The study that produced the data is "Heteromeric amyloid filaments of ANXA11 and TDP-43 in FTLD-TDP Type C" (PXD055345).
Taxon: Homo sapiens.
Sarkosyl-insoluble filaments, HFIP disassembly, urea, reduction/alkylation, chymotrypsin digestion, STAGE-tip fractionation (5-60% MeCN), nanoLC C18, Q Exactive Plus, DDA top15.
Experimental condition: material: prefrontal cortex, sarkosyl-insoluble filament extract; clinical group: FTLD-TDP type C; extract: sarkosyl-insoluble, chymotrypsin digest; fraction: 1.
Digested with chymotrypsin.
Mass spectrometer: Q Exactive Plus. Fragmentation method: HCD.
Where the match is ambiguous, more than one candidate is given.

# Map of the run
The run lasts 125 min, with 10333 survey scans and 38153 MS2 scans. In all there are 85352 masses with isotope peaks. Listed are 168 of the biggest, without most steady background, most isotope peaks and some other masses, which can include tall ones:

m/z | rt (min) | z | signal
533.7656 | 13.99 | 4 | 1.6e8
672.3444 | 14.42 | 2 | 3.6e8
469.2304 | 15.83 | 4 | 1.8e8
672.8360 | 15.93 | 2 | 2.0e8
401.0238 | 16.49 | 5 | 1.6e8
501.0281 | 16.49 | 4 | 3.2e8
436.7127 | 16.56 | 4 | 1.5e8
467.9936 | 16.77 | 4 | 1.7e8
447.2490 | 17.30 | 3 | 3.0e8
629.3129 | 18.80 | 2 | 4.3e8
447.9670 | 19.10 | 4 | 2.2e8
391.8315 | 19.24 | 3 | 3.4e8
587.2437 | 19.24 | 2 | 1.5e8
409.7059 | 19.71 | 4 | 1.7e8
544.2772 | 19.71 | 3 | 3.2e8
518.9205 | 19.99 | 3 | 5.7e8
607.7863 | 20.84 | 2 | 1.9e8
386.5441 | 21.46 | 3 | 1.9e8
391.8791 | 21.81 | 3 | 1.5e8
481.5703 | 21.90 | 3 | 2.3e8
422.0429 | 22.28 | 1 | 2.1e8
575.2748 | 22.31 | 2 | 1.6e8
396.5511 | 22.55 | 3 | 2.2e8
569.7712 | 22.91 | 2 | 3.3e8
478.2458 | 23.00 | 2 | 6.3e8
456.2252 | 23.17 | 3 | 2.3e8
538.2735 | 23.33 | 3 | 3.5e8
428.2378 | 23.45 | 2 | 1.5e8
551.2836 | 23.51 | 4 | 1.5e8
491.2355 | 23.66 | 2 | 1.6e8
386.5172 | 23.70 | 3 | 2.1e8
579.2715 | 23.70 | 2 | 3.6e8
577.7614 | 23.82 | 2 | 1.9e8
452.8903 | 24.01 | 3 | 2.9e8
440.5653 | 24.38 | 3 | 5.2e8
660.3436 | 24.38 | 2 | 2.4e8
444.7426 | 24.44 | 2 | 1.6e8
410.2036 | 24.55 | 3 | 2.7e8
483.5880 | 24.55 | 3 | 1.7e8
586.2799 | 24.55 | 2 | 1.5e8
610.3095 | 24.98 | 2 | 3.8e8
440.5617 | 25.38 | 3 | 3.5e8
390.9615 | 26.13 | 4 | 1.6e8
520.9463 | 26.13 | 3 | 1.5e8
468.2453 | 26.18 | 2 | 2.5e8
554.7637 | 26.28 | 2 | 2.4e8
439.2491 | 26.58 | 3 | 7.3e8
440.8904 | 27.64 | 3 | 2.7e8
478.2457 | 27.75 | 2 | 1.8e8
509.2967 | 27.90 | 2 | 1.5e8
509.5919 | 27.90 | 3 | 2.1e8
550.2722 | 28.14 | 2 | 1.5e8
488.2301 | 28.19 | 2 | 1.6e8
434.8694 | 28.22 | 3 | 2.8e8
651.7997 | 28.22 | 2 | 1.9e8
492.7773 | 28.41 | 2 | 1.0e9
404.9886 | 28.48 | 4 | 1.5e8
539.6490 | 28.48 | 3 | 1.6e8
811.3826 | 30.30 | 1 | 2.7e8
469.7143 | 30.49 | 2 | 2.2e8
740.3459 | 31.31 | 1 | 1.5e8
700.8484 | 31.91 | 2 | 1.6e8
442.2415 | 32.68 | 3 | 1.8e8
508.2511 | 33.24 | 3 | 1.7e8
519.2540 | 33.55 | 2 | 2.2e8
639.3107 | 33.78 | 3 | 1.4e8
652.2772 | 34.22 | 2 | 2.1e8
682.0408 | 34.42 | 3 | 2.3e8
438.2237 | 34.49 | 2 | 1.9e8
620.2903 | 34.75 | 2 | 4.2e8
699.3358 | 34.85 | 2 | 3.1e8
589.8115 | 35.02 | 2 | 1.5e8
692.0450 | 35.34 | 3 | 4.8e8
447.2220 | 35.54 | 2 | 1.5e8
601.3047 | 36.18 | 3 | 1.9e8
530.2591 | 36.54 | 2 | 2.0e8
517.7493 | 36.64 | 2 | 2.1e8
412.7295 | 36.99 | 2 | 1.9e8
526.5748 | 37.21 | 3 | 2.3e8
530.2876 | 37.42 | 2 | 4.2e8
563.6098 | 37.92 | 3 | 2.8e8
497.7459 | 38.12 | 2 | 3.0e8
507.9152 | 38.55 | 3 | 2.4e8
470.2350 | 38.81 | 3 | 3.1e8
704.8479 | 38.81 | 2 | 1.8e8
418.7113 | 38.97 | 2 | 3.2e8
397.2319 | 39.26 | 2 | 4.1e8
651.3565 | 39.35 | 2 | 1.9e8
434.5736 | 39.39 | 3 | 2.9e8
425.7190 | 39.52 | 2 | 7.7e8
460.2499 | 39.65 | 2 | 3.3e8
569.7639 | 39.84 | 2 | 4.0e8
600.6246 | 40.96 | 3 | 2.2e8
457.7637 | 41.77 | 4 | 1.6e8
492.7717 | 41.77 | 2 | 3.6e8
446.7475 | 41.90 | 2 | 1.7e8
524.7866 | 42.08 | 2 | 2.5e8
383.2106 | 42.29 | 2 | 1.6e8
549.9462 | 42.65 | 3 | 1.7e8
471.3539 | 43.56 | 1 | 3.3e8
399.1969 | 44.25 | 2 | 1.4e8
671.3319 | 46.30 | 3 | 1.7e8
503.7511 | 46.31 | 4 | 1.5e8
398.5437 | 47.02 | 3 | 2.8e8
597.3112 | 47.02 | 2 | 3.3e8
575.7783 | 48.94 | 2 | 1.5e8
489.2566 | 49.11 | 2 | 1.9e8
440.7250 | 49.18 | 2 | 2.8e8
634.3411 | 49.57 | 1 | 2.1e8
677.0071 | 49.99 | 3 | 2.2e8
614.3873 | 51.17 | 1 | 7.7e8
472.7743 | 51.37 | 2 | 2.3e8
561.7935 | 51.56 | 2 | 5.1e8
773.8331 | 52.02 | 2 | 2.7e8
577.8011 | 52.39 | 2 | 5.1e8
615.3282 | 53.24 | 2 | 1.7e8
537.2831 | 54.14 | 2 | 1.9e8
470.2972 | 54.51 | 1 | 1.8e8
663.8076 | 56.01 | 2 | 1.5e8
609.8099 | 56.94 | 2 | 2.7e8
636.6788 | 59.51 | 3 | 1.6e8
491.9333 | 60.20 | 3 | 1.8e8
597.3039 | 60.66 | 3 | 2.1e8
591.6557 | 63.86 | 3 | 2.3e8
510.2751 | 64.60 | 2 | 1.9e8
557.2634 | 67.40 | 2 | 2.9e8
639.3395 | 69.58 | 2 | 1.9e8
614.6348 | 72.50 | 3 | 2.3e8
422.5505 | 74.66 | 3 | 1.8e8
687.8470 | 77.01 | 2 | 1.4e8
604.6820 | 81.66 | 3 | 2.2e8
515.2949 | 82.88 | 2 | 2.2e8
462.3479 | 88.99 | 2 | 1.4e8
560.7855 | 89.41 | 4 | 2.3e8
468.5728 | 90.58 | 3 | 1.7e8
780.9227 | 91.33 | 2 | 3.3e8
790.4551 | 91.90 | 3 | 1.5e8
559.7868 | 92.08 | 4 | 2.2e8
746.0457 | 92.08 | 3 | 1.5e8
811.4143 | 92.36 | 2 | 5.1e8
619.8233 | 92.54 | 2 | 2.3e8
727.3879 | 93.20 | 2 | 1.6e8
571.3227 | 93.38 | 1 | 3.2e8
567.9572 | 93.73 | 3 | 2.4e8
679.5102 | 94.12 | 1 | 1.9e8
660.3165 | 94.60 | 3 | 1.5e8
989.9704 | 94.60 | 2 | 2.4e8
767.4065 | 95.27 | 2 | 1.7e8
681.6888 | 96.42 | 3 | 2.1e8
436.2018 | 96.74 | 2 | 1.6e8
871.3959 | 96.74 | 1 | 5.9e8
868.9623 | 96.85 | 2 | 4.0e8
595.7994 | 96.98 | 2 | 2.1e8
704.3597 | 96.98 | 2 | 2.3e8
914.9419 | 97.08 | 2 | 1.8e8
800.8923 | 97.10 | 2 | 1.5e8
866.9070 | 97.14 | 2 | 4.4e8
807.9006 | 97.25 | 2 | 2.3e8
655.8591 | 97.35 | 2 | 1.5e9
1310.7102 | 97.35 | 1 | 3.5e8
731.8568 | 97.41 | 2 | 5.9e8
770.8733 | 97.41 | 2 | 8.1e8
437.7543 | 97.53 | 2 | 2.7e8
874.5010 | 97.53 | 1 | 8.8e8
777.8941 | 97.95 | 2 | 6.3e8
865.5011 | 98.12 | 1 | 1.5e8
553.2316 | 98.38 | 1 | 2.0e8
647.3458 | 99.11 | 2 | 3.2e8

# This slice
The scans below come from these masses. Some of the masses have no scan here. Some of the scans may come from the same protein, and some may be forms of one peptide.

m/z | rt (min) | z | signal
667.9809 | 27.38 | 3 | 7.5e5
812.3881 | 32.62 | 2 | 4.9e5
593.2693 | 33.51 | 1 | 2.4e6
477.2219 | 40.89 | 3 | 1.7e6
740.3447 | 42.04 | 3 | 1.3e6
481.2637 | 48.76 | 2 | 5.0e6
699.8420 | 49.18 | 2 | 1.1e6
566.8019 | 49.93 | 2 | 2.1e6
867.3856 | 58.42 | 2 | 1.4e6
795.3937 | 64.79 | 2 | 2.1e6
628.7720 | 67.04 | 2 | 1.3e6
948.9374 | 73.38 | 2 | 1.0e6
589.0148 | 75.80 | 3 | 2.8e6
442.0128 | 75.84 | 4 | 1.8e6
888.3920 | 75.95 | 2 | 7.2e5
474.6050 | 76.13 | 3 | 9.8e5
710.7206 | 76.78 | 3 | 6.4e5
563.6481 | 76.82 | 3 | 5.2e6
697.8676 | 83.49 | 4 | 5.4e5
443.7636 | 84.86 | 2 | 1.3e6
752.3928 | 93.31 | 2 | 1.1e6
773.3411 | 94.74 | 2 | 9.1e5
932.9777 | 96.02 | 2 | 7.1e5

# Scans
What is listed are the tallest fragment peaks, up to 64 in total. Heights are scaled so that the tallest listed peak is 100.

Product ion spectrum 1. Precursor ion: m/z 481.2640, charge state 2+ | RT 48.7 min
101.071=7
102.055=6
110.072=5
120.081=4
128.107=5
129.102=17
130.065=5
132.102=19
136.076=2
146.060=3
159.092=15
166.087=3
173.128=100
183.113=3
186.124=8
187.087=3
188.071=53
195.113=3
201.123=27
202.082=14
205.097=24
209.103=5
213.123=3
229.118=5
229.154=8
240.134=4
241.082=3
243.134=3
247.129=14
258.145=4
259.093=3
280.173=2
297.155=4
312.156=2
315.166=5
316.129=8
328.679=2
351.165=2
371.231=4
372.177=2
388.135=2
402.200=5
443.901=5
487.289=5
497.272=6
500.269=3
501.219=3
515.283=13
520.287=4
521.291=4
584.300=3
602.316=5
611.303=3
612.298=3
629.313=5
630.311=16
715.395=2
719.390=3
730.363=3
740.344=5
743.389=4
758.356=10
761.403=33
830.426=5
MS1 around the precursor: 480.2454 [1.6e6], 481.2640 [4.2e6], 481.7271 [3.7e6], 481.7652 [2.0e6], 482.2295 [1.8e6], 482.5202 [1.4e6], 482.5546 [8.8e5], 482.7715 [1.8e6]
ID: TVGKESIDL
Assignment confidence: 99%
Protein: Tubulin alpha-8 chain (TUBA8, Q9NY65)
Labelled peaks: immonium E (102.055), y1 (132.102), a2 (173.128), b2-H2O (183.113), int. GK (186.124), b2 (201.123), y2-H2O (229.118), b3-H2O (240.134), y2 (247.129), b3 (258.145), int. GKE-H2O (297.155), int. GKE (315.166), int. GKES (402.200), a5 (487.289), b5-H2O (497.272), b5 (515.283), b6-H2O (584.300), b6 (602.316), b7 (715.395), y7-H2O (743.389), y7 (761.403), b8 (830.426)

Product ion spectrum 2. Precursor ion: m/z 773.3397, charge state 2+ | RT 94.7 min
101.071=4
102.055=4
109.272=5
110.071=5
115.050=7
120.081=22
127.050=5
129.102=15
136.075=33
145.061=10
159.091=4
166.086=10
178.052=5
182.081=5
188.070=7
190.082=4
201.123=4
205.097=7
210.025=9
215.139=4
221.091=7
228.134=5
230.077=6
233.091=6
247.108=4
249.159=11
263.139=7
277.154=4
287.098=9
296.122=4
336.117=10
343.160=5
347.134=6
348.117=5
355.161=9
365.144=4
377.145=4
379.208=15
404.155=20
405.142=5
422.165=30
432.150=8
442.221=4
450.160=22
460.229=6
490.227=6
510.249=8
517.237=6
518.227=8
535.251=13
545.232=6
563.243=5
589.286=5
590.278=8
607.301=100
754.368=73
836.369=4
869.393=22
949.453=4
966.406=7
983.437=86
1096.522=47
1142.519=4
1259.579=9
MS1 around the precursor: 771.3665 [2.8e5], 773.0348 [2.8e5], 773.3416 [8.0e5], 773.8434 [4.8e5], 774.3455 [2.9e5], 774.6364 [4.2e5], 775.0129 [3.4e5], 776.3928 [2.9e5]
ID: GGN[+0.9840]GYINDFPMGRF
Assignment confidence: 98%
Protein: Isovaleryl-CoA dehydrogenase, mitochondrial (IVD, P26440)
Labelled peaks: b2 (115.050), immonium F (120.081), immonium Y (136.075), y1 (166.086), int. GY (221.091), int. IN (228.134), b3 (230.077), int. YI-CO (249.159), int. YI (277.154), b4 (287.098), int. N[+0.9840]GY (336.117), int. IND (343.160), int. NDF (377.145), y3 (379.208), a5 (422.165), b5-H2O (432.150), int. PMGR (442.221), b5 (450.160), int. INDF (490.227), y4 (510.249), a6 (535.251), b6-H2O (545.232), b6 (563.243), y5-NH3 (590.278), y5 (607.301), y6 (754.368), y7 (869.393), y8-NH3 (966.406), y8 (983.437), y9 (1096.522), y10 (1259.579)

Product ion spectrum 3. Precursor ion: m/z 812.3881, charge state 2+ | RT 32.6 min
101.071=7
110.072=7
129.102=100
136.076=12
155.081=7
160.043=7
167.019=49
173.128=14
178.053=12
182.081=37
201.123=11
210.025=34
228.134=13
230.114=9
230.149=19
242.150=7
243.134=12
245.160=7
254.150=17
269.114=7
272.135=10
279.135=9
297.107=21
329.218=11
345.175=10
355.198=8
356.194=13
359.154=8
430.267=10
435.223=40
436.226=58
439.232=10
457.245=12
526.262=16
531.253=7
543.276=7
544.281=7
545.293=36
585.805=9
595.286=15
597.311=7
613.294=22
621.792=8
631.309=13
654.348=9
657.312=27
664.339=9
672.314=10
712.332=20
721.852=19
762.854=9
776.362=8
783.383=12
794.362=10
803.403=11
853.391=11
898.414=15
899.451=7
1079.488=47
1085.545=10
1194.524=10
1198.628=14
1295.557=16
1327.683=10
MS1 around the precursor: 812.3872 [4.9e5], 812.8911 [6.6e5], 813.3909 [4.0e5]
ID: VTKTDPEKGEIEDY
Assignment confidence: 99%
Protein: Polyribonucleotide nucleotidyltransferase 1, mitochondrial (PNPT1, Q8TCS8)
Labelled peaks: immonium Y (136.076), a2 (173.128), y1 (182.081), b2 (201.123), y2 (297.107), b3 (329.218), int. KTD (345.175), int. PEK (355.198), b4 (430.267), b10²⁺ (543.276), b5 (545.293), int. PEKGEI (654.348), b12²⁺ (664.339), y12²⁺ (712.332), b13²⁺ (721.852), y13²⁺ (762.854), y7 (853.391), y9 (1079.488), b10 (1085.545), y10 (1194.524), b11 (1198.628), y11 (1295.557)

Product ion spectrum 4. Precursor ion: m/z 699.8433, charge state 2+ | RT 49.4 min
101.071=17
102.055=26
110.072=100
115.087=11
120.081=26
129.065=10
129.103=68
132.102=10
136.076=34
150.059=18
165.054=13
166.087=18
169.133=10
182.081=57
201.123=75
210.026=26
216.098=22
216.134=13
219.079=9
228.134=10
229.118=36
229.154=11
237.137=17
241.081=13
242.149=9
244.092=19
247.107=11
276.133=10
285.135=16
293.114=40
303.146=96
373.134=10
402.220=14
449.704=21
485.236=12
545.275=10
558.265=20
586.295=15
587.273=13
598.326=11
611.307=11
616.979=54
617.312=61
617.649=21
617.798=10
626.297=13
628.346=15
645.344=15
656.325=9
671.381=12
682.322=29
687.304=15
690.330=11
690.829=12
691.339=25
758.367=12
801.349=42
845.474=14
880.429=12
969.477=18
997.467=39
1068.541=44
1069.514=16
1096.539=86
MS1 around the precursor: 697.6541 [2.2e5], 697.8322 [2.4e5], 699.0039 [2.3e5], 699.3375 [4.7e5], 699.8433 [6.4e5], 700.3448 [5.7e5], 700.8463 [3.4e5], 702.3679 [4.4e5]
ID: TNSKLTSLNEEY
Assignment confidence: 80%
Protein: DNA mismatch repair protein Msh2 (MSH2, P43246), if the peptide is right
Labelled peaks: immonium E (102.055), immonium Y (136.076), y1 (182.081), b2 (216.098), y2-H2O (293.114), b8 (845.474)

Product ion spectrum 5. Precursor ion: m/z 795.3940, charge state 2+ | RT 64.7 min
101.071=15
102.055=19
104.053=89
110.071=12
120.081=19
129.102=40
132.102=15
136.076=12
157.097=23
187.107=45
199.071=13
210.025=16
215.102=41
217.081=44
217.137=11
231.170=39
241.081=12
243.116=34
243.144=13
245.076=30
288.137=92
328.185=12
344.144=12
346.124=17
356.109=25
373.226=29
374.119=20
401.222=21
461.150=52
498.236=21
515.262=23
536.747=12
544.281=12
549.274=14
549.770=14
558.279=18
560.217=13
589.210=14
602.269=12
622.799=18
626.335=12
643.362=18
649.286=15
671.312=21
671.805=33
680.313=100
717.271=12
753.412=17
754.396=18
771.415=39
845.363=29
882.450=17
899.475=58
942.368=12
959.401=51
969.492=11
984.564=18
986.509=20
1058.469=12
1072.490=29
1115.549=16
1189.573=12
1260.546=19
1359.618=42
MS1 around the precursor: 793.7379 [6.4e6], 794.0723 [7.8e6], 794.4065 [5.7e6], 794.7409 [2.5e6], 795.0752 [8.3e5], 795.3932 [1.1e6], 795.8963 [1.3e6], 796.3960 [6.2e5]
ID: VGMLNKQQSEEDVL
Assignment confidence: 99%
Protein: CUGBP Elav-like family member 5 (CELF5, Q8N6W0)
Labelled peaks: immonium Q (101.071), immonium E (102.055), immonium M (104.053), a2 (129.102), y1 (132.102), b2 (157.097), int. DV-CO (187.107), int. SE-H2O (199.071), int. DV (215.102), int. SE (217.081), y2 (231.170), int. NK (243.144), int. ED (245.076), b3 (288.137), y3-H2O (328.185), int. EDV (344.144), int. SEE (346.124), int. EED-H2O (356.109), a4 (373.226), int. EED (374.119), b4 (401.222), int. SEED (461.150), b5-NH3 (498.236), b5 (515.262), b10-H2O²⁺ (549.274), b10-NH3²⁺ (549.770), b10²⁺ (558.279), b11²⁺ (622.799), b6-NH3 (626.335), b6 (643.362), b12-H2O²⁺ (671.312), b12-NH3²⁺ (671.805), b12²⁺ (680.313), b7-H2O (753.412), b7-NH3 (754.396), b7 (771.415), b8-NH3 (882.450), b8 (899.475), b9 (986.509), b10 (1115.549), y10 (1189.573), b12 (1359.618)

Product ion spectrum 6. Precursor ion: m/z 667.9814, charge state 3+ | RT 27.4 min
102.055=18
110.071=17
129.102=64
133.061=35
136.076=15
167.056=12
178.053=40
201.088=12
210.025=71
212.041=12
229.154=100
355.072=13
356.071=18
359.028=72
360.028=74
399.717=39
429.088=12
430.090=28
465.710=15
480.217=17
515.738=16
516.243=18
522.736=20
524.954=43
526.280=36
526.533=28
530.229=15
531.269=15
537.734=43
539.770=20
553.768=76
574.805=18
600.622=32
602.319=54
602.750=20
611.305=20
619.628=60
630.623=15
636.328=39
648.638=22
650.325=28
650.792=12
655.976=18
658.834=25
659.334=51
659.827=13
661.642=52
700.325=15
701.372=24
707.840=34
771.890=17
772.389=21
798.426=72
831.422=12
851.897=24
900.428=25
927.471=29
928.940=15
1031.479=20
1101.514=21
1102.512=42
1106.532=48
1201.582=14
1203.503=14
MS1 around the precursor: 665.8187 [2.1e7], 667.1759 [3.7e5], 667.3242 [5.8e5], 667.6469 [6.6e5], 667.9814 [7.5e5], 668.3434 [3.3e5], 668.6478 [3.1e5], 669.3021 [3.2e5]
ID: GSGPC[+57.0215]KTRDDEPVC[+57.0215]GRPL isolated at M+1
Assignment confidence: 99%
Protein: Adipocyte plasma membrane-associated protein (APMAP, Q9HDC9)
Labelled peaks: immonium E (102.055), y2 (229.154), y7²⁺ (399.717), b9²⁺ (480.217), b10²⁺ (537.734), y15³⁺ (600.622), y16³⁺ (619.628), y17³⁺ (648.638), p-H2O³⁺ (661.642), y6 (701.372), y12²⁺ (707.840), y13²⁺ (771.890), y13²⁺ 13C (772.389), y7 (798.426), y14²⁺ (851.897), y15²⁺ (900.428), y8 (927.471), y16²⁺ (928.940), b11 (1203.503)

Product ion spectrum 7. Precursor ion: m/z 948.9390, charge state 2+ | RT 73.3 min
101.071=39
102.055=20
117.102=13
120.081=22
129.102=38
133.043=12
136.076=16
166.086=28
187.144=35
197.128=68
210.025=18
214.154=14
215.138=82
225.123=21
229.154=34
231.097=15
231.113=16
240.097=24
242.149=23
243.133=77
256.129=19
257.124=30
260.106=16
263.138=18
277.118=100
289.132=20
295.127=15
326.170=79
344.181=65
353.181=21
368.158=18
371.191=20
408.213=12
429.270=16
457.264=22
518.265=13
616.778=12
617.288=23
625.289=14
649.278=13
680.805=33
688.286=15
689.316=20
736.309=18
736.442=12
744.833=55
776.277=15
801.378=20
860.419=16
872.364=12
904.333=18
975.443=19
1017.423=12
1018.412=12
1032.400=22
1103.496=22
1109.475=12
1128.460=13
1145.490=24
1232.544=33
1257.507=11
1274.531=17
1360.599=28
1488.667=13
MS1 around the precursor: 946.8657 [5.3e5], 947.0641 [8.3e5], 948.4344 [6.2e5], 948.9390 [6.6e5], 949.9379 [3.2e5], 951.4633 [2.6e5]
ID: ITEIC[+57.0215]KDDQEQQLEF isolated at M+1
Assignment confidence: 99%
Protein: Polyribonucleotide nucleotidyltransferase 1, mitochondrial (PNPT1, Q8TCS8)
Labelled peaks: immonium Q (101.071), immonium E (102.055), immonium F (120.081), immonium C(cam) (133.043), y1 (166.086), a2 (187.144), b2-H2O (197.128), int. QL-CO (214.154), b2 (215.138), int. EI-H2O (225.123), int. TE (231.097), int. QL (242.149), int. EI (243.133), int. QQ (257.124), y2-H2O (277.118), int. C[+57.0215]K (289.132), y2 (295.127), b3-H2O (326.170), b3 (344.181), int. QLE-H2O (353.181), int. QLE (371.191), y3 (408.213), a4 (429.270), b4 (457.264), y4-H2O (518.265), b10²⁺ (616.778), b5 (617.288), b11²⁺ (680.805), b12²⁺ (744.833), b13²⁺ (801.378), b7 (860.419), b8 (975.443), b9 (1103.496), b10 (1232.544), b11 (1360.599), b12 (1488.667)

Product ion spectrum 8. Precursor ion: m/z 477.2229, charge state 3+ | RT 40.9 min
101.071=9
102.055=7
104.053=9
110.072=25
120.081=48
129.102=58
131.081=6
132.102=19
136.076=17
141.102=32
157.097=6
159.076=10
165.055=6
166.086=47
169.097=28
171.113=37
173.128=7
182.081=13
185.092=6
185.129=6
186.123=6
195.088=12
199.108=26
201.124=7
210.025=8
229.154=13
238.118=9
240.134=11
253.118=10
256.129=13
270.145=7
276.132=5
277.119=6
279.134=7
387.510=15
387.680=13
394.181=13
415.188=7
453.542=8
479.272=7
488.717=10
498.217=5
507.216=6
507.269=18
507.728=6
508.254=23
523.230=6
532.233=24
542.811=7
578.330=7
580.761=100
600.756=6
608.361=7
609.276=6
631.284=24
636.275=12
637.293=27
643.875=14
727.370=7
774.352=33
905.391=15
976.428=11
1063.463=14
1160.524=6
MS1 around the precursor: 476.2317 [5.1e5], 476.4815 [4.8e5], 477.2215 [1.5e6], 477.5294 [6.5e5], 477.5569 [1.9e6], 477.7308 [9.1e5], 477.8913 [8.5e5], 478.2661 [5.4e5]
ID: APTPSAMHEARDF
Assignment confidence: 99%
Protein: Polyribonucleotide nucleotidyltransferase 1, mitochondrial (PNPT1, Q8TCS8)
Labelled peaks: immonium E (102.055), immonium M (104.053), immonium H (110.072), immonium F (120.081), int. SA-CO (131.081), a2 (141.102), int. PS-CO (157.097), int. SA (159.076), y1 (166.086), b2 (169.097), int. PT-CO (171.113), int. PS (185.092), int. PT (199.108), int. PSA-H2O (238.118), int. PSA (256.129), b3 (270.145), y10³⁺ (387.510), y6²⁺ (387.680), y12³⁺ (453.542), y8²⁺ (488.717), y4 (508.254), y9-H2O²⁺ (523.230), y9²⁺ (532.233), y10²⁺ (580.761), y11²⁺ (631.284), y5 (637.293), y6 (774.352), y7 (905.391), y8 (976.428), y9 (1063.463), y10 (1160.524)

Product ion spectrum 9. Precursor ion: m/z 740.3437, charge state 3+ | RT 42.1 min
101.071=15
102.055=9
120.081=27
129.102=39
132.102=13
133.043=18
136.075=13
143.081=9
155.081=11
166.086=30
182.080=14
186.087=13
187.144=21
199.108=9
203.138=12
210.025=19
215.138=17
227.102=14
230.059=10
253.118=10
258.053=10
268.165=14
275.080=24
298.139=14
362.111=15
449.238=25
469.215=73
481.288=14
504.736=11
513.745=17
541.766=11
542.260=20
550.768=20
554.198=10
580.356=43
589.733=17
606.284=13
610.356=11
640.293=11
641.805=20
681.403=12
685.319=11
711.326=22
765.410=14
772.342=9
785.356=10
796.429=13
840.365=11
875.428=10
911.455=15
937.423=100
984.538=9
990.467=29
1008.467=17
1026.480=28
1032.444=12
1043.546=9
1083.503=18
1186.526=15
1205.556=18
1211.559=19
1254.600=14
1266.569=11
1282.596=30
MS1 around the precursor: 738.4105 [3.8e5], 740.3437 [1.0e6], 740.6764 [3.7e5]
ID: RPQVVTDDDGQAPEAKDGSSF
Assignment confidence: 99%
Protein: Adipocyte plasma membrane-associated protein (APMAP, Q9HDC9)
Labelled peaks: immonium Q (101.071), immonium E (102.055), immonium F (120.081), y1 (166.086), int. GQ (186.087), int. PE-CO (199.108), int. PE (227.102), y2 (253.118), int. APE (298.139), y9²⁺ (469.215), b4 (481.288), y10²⁺ (504.736), b9²⁺ (513.745), b10²⁺ (542.260), b5 (580.356), b11²⁺ (606.284), y6 (640.293), b12²⁺ (641.805), b6 (681.403), y7 (711.326), b7 (796.429), y8 (840.365), b8 (911.455), y9 (937.423), y10 (1008.467), b9 (1026.480), b10 (1083.503), b11 (1211.559), a12 (1254.600), b12 (1282.596)

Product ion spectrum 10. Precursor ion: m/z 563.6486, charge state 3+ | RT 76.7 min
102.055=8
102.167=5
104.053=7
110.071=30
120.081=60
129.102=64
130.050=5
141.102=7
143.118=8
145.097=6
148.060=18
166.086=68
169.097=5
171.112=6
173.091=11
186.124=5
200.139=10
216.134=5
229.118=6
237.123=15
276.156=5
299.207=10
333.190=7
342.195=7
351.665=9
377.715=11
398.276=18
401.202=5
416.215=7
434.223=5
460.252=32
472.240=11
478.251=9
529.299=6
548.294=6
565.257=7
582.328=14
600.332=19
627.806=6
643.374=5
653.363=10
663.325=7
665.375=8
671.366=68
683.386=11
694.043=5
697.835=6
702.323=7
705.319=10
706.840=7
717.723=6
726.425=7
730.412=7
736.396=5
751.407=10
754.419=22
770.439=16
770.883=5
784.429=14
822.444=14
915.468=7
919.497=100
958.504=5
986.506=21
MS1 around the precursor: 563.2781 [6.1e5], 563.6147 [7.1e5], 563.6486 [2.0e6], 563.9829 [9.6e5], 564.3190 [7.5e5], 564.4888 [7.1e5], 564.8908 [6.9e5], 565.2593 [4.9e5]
ID: AKTDLAAVPASRGITAF
Assignment confidence: 99%
Protein: Isovaleryl-CoA dehydrogenase, mitochondrial (IVD, P26440)
Labelled peaks: immonium F (120.081), int. PA-CO (141.102), int. AV-CO (143.118), int. TA-CO (145.097), y1 (166.086), int. PA (169.097), int. AV (171.112), int. TA (173.091), b2 (200.139), int. DL (229.118), y2 (237.123), int. TDLA (401.202), b4 (416.215), y9²⁺ (460.252), b5 (529.299), b6-H2O (582.328), b6 (600.332), a7 (643.374), b7-H2O (653.363), b7 (671.366), y15-H2O²⁺ (736.396), y7 (751.407), b8 (770.439), y8 (822.444), y9 (919.497)
Likely co-fragmented peptide: SNRVVDLMAHMASKE [z=3] - y1 (148.060), y2 (276.156), y4 (434.223), y6 (702.323), b7 (784.429), b8 (915.468), b9 (986.506)

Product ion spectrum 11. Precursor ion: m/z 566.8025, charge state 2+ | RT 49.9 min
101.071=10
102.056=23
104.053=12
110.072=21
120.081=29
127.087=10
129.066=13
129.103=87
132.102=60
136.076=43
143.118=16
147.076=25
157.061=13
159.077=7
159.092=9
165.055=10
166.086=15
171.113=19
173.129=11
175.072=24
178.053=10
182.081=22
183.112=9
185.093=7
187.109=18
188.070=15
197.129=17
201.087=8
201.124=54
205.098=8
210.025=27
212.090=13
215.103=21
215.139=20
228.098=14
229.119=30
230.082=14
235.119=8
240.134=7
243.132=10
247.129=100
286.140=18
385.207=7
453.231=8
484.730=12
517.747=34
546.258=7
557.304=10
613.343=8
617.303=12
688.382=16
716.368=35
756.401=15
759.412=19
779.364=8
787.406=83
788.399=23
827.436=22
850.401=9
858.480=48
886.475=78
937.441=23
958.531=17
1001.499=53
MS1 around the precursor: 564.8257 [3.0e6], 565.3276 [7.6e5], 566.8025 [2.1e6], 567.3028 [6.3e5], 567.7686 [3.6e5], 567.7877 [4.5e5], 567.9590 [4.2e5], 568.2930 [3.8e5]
ID: SSAGSRAVAVDL
Assignment confidence: 98%
Protein: Polyribonucleotide nucleotidyltransferase 1, mitochondrial (PNPT1, Q8TCS8)
Labelled peaks: y1 (132.102), a2 (147.076), b2-H2O (157.061), b2 (175.072), b3-H2O (228.098), y2-H2O (229.119), y2 (247.129), int. AVD (286.140), int. VAVD (385.207), b6 (546.258), b7 (617.303), b8 (716.368), a9 (759.412), b9 (787.406), a10 (858.480), b10 (886.475), y10 (958.531), b11 (1001.499)

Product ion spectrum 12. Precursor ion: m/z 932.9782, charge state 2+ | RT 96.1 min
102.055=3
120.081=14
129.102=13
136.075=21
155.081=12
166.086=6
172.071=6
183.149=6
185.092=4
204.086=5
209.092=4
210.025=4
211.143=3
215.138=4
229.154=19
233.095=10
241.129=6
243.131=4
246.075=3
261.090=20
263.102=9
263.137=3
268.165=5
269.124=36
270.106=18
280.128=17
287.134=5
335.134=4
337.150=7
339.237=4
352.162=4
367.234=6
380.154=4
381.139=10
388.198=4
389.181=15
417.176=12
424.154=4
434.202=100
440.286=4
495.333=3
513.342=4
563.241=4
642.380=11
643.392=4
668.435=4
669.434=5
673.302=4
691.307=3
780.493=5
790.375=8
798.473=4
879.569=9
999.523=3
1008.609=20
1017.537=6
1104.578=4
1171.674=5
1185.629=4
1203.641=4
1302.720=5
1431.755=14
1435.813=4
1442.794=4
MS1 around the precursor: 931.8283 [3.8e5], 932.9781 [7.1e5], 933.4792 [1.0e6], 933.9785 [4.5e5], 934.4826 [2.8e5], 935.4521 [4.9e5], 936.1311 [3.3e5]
ID: EMYPLGVKVSVVEPGNF
Assignment confidence: 99%
Protein: D-beta-hydroxybutyrate dehydrogenase, mitochondrial (BDH1, Q02338)
Labelled peaks: a1 (102.055), immonium F (120.081), immonium Y (136.075), int. PG (155.081), y1 (166.086), int. GN (172.071), int. PL-CO (183.149), int. PL (211.143), a2 (233.095), b2 (261.090), y2-NH3 (263.102), int. PLG (268.165), int. PGN (269.124), y2 (280.128), y3 (337.150), int. PLGV (367.234), y4-NH3 (417.176), b3 (424.154), y4 (434.202), y5 (563.241), b6-H2O (673.302), b6 (691.307), b7 (790.375), b9-H2O (999.523), b9 (1017.537), b10 (1104.578), b11-H2O (1185.629), b11 (1203.641), b12 (1302.720), b13 (1431.755)

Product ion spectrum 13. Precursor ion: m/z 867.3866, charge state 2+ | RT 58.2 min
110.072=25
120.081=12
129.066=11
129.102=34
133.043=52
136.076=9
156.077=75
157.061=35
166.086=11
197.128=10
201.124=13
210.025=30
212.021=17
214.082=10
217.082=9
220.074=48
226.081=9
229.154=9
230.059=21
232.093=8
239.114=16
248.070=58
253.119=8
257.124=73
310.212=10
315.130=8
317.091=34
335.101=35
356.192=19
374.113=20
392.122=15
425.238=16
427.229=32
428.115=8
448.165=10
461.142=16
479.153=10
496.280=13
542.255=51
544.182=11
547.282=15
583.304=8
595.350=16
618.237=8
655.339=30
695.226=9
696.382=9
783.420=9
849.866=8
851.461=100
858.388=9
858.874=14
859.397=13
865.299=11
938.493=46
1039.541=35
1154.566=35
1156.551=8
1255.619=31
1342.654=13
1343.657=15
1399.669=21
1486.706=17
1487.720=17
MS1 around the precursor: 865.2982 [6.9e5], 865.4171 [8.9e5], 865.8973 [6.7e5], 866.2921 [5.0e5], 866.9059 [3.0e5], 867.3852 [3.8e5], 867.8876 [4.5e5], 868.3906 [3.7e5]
ID: C[+57.0215]SSGSTDTSPVIDAVTH
Assignment confidence: 99%
Protein: D-beta-hydroxybutyrate dehydrogenase, mitochondrial (BDH1, Q02338)
Labelled peaks: immonium H (110.072), a1 (133.043), y1 (156.077), int. PV (197.128), int. VT (201.124), int. SSG-H2O (214.082), int. TD (217.082), a2 (220.074), b2-H2O (230.059), int. SSG (232.093), y2-H2O (239.114), b2 (248.070), y2 (257.124), int. PVI (310.212), b3-H2O (317.091), b3 (335.101), y3 (356.192), b4-H2O (374.113), b4 (392.122), int. PVID (425.238), y4 (427.229), b5-H2O (461.142), b5 (479.153), y5 (542.255), y6 (655.339), b7 (695.226), y8 (851.461), p-NH3²⁺ (858.874), b9-H2O (865.299), y9 (938.493), y10 (1039.541), y11 (1154.566), y12 (1255.619), y13 (1342.654), y13 13C (1343.657), y14 (1399.669), y15 (1486.706), y15 13C (1487.720)

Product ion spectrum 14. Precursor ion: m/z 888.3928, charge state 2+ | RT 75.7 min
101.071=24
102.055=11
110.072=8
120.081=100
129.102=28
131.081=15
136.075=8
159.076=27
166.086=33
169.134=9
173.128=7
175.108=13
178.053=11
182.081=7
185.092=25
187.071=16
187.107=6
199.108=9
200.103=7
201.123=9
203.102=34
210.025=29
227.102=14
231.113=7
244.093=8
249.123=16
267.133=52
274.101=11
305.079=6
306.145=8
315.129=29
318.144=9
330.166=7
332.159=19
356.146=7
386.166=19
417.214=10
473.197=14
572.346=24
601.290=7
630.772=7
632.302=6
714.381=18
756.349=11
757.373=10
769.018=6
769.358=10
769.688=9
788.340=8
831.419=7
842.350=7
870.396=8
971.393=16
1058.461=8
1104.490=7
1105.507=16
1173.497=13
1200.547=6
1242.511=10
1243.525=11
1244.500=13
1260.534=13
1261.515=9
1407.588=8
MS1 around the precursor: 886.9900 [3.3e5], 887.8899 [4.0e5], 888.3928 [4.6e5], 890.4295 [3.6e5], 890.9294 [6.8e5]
ID: DAQASKINDDDSFTTF isolated at M+1
Assignment confidence: 99%
Protein: Tubulin alpha-8 chain (TUBA8, Q9NY65)
Labelled peaks: immonium Q (101.071), immonium F (120.081), a2 (159.076), y1 (166.086), int. TT-CO (175.108), int. TT-H2O (185.092), b2 (187.071), int. AQ (200.103), int. TT (203.102), y2-H2O (249.123), y2 (267.133), b3 (315.129), b4 (386.166), b5 (473.197), b6 (601.290), b12²⁺ (630.772), b7 (714.381), b10 (1058.461), b11 (1173.497), b12-H2O (1242.511), b12-H2O 13C (1243.525), b12 (1260.534), b13 (1407.588)

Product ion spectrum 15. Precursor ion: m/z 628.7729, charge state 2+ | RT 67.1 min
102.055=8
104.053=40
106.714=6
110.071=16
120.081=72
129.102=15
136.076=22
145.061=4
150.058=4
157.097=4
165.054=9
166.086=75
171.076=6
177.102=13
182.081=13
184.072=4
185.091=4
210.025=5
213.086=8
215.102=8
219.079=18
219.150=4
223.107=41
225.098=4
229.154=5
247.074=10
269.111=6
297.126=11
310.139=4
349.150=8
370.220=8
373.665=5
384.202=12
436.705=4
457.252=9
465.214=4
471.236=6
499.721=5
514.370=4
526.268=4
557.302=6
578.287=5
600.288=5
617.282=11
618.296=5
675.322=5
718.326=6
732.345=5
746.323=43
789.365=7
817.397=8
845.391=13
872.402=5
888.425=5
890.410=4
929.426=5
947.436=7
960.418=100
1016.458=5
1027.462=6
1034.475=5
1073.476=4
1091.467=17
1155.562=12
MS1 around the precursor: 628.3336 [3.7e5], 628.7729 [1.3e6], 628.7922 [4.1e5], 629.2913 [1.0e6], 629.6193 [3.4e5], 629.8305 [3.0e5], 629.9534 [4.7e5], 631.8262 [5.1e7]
ID: RNVSC[+57.0215]EVDMF
Assignment confidence: 99%
Protein: Polyribonucleotide nucleotidyltransferase 1, mitochondrial (PNPT1, Q8TCS8)
Labelled peaks: immonium E (102.055), immonium M (104.053), immonium F (120.081), y1 (166.086), int. VD (215.102), int. DM-CO (219.079), int. DM (247.074), y2 (297.126), b3 (370.220), b6²⁺ (373.665), b4 (457.252), b5 (617.282), a6 (718.326), b6 (746.323), a7 (817.397), b7 (845.391), b8 (960.418), b9 (1091.467)
Likely co-fragmented peptide: VFHSFGGGTGSGF [z=2] - y2 (223.107), y3 (310.139), b3 (384.202), b4 (471.236), b6 (675.322), b7 (732.345), b8 (789.365), b9 (890.410), b10 (947.436)

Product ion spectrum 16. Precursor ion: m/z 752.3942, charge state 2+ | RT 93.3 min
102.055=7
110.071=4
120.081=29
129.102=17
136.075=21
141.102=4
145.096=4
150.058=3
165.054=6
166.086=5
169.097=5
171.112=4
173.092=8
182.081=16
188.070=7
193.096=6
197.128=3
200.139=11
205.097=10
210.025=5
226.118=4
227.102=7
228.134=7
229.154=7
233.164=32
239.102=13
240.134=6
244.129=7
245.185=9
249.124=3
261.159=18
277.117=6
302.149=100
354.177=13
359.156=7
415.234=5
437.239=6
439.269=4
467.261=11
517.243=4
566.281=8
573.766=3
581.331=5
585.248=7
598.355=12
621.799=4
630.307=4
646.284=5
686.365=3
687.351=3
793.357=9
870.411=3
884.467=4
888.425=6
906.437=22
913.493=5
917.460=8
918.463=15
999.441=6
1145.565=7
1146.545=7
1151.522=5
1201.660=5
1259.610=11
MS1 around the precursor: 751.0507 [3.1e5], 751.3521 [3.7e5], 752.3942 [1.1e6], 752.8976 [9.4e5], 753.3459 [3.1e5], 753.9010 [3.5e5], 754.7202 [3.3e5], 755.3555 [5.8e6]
ID: IFEDC[+57.0215]KIPAANIL
Assignment confidence: 90%
Protein: Isovaleryl-CoA dehydrogenase, mitochondrial (IVD, P26440)
Labelled peaks: immonium E (102.055), immonium F (120.081), a2 (233.164), int. PAA (240.134), y2 (245.185), b2 (261.159), int. PAAN (354.177), int. PAANI (467.261), int. DC[+57.0215]KI (517.243), y6-NH3 (581.331), y6 (598.355), b11-NH3²⁺ (621.799), b11²⁺ (630.307), b6 (793.357), b7-H2O (888.425), b7 (906.437), b10 (1145.565), b11 (1259.610)

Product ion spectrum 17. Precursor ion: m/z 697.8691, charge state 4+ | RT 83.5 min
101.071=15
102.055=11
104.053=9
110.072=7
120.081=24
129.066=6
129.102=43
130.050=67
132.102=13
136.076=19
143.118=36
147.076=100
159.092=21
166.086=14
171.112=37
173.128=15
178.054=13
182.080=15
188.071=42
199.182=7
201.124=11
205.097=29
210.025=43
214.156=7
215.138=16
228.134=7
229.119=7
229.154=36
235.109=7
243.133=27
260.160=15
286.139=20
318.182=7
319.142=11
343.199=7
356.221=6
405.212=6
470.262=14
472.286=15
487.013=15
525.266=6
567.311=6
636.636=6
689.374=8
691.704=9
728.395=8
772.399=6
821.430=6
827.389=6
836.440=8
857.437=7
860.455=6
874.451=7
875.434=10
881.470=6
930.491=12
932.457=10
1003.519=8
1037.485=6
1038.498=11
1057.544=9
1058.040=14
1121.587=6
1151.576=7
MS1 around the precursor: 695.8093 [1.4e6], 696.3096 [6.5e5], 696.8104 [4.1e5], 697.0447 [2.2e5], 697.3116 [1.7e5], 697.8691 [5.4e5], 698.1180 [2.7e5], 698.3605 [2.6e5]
ID: none found

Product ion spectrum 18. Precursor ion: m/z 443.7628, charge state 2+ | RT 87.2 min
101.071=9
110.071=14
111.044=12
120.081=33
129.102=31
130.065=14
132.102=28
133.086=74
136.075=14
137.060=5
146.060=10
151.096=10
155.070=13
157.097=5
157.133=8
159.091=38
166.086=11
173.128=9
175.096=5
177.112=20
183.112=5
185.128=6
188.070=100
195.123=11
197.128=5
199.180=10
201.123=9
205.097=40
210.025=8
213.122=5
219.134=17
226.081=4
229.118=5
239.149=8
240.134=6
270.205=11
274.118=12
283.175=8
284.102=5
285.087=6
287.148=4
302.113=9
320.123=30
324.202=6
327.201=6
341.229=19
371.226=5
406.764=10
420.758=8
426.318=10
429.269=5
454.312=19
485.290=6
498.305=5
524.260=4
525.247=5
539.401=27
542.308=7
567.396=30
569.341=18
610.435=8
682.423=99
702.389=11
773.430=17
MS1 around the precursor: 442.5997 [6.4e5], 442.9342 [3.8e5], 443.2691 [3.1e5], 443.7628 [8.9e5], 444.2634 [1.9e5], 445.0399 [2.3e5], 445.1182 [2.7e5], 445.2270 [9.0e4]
ID: LARIIDW
Assignment confidence: 90%
Protein: NUAK family SNF1-like kinase 1 (NUAK1, O60285)
Labelled peaks: a2 (157.133), immonium W (159.091), b2 (185.128), y1 (205.097), y2-H2O (302.113), y2 (320.123), b3-NH3 (324.202), b3 (341.229), a4 (426.318), b4 (454.312), int. RIID (498.305), a5 (539.401), b5 (567.396), b6 (682.423), y5 (702.389), y6 (773.430)

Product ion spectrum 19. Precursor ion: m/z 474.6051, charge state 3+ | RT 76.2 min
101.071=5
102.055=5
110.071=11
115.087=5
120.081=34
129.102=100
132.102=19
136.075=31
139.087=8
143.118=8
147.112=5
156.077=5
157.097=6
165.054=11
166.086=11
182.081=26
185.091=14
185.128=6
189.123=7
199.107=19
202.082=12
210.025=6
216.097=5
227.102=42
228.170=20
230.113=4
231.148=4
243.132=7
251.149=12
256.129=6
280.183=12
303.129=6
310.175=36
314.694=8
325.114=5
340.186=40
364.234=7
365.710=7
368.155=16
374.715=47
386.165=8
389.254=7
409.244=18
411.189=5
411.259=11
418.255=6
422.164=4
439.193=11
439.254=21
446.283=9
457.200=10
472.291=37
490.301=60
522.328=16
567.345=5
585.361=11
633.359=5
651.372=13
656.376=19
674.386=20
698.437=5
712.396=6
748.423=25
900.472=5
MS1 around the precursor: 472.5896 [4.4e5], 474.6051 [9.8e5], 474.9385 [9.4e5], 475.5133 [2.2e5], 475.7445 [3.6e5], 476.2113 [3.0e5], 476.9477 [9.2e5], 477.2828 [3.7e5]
ID: KLFTPSPEIVKY
Assignment confidence: 99%
Protein: Polyribonucleotide nucleotidyltransferase 1, mitochondrial (PNPT1, Q8TCS8)
Labelled peaks: immonium E (102.055), immonium F (120.081), immonium Y (136.075), int. PS-CO (157.097), y1 (182.081), int. PS (185.091), int. TP (199.107), int. PE (227.102), int. VK (228.170), int. EI (243.132), y2 (310.175), int. PEI (340.186), y6-H2O²⁺ (365.710), y6²⁺ (374.715), b3 (389.254), y3 (409.244), int. PSPE (411.189), int. PEIV (439.254), b4-H2O (472.291), b4 (490.301), y4 (522.328), int. PEIVK (567.345), y5-H2O (633.359), y5 (651.372), b6-H2O (656.376), b6 (674.386), y6 (748.423)

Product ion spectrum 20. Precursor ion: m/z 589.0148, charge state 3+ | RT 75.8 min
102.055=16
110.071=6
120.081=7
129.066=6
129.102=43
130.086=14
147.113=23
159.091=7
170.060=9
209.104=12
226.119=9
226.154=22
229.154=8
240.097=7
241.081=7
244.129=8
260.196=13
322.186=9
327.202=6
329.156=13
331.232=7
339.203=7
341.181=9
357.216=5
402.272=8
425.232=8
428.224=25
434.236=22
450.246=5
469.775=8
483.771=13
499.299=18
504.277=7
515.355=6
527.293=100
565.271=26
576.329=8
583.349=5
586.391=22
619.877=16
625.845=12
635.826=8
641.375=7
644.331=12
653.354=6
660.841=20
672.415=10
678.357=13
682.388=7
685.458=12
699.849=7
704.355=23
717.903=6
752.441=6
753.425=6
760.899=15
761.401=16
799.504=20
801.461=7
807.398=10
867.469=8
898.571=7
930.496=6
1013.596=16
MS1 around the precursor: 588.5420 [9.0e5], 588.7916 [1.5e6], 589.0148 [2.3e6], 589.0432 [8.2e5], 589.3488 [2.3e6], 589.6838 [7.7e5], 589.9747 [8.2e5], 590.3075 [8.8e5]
ID: RGDVVPKDVNVAIAAIK
Assignment confidence: 99%
Protein: Tubulin alpha-8 chain (TUBA8, Q9NY65)
Labelled peaks: y1-H2O (129.102), y1-NH3 (130.086), y1 (147.113), int. PK (226.154), int. KD (244.129), y2 (260.196), int. AIAA (327.202), b3 (329.156), y3 (331.232), int. PKD (341.181), y4 (402.272), b8-H2O²⁺ (425.232), b4 (428.224), b8²⁺ (434.236), b9²⁺ (483.771), a5 (499.299), y5 (515.355), b5 (527.293), y6 (586.391), y12²⁺ (619.877), b12²⁺ (625.845), b13²⁺ (682.388), y7 (685.458), b14²⁺ (717.903), b7 (752.441), b15²⁺ (753.425), y8 (799.504), b8 (867.469), y9 (898.571), y10 (1013.596)

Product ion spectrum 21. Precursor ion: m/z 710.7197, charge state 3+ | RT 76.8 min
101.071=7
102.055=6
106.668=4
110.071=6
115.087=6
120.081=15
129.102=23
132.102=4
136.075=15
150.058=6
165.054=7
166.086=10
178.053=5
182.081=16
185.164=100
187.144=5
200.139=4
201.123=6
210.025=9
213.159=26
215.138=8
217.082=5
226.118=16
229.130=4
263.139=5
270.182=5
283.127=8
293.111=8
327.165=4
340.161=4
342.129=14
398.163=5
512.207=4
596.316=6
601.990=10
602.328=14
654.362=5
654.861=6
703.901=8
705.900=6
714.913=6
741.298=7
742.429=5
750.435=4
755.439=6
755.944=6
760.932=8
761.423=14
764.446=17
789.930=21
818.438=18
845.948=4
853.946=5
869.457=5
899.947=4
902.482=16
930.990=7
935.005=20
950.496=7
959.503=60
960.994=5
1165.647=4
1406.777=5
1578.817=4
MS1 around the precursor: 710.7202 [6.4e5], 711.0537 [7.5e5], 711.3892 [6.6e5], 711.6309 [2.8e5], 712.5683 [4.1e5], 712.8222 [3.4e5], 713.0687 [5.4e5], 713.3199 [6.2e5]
ID: VIGGPQGDAGLTGRKIIVDTY
Assignment confidence: 99%
Protein: S-adenosylmethionine synthase isoform type-2 (MAT2A, P31153)
Labelled peaks: immonium Q (101.071), immonium Y (136.075), y1 (182.081), a2 (185.164), int. LT-CO (187.144), b2 (213.159), int. LT (215.138), int. DT (217.082), int. PQ (226.118), b3 (270.182), y2 (283.127), int. GGPQ (340.161), y3 (398.163), y13²⁺ (703.901), b16²⁺ (760.932), y14²⁺ (761.423), y15²⁺ (789.930), y16²⁺ (853.946), y17²⁺ (902.482), y18²⁺ (930.990), y19-H2O²⁺ (950.496), y19²⁺ (959.503), y10 (1165.647), y13 (1406.777), y15 (1578.817)

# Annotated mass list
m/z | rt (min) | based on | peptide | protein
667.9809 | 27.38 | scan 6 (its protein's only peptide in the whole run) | GSGPC[+57.0215]KTRDDEPVC[+57.0215]GRPL isolated at M+1 | APMAP (rests on one peptide)
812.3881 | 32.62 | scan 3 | VTKTDPEKGEIEDY | PNPT1
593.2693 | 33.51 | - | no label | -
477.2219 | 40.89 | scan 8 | APTPSAMHEARDF | PNPT1
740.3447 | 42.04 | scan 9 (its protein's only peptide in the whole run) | RPQVVTDDDGQAPEAKDGSSF | APMAP (rests on one peptide)
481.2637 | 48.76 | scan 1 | TVGKESIDL | TUBA8
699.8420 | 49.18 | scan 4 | TNSKLTSLNEEY (uncertain) | MSH2, if the peptide is right
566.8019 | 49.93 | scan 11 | SSAGSRAVAVDL | PNPT1
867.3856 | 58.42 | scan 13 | C[+57.0215]SSGSTDTSPVIDAVTH | BDH1
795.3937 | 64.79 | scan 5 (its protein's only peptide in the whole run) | VGMLNKQQSEEDVL | CELF5 (rests on one peptide)
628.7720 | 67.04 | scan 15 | RNVSC[+57.0215]EVDMF | PNPT1
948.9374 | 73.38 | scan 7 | ITEIC[+57.0215]KDDQEQQLEF isolated at M+1 | PNPT1
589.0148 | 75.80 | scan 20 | RGDVVPKDVNVAIAAIK | TUBA8
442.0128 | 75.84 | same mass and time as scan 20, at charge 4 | RGDVVPKDVNVAIAAIK | TUBA8
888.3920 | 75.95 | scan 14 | DAQASKINDDDSFTTF isolated at M+1 | TUBA8
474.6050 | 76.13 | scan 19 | KLFTPSPEIVKY | PNPT1
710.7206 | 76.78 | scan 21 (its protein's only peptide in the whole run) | VIGGPQGDAGLTGRKIIVDTY | MAT2A (rests on one peptide)
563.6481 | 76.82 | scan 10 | AKTDLAAVPASRGITAF | IVD
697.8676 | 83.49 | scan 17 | no label | -
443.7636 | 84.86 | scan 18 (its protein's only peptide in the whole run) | LARIIDW | NUAK1 (rests on one peptide)
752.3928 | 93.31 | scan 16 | IFEDC[+57.0215]KIPAANIL | IVD
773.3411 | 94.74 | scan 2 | GGN[+0.9840]GYINDFPMGRF | IVD
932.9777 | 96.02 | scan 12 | EMYPLGVKVSVVEPGNF | BDH1

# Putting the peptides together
- Scans 1, 14 and 20: 3 peptides of Tubulin alpha-8 chain (TUBA8, Q9NY65). These scans cover residues 37-52, 109-117 and 320-336 of its 449 residues.
- Scans 2, 10 and 16: 3 peptides of Isovaleryl-CoA dehydrogenase, mitochondrial (IVD, P26440). These scans cover residues 212-228, 257-269 and 383-396 of its 426 residues.
- Scans 3, 7, 8, 11, 15 and 19: 6 peptides of Polyribonucleotide nucleotidyltransferase 1, mitochondrial (PNPT1, Q8TCS8). These scans cover residues 40-51, 275-286, 368-377, 514-527 and 651-678 of its 783 residues.
- Scans 6 and 9: 2 peptides of Adipocyte plasma membrane-associated protein (APMAP, Q9HDC9). These scans cover residues 14-34 and 136-153 of its 416 residues.
- Scans 12 and 13: 2 peptides of D-beta-hydroxybutyrate dehydrogenase, mitochondrial (BDH1, Q02338). These scans cover residues 225-241 and 288-304 of its 343 residues.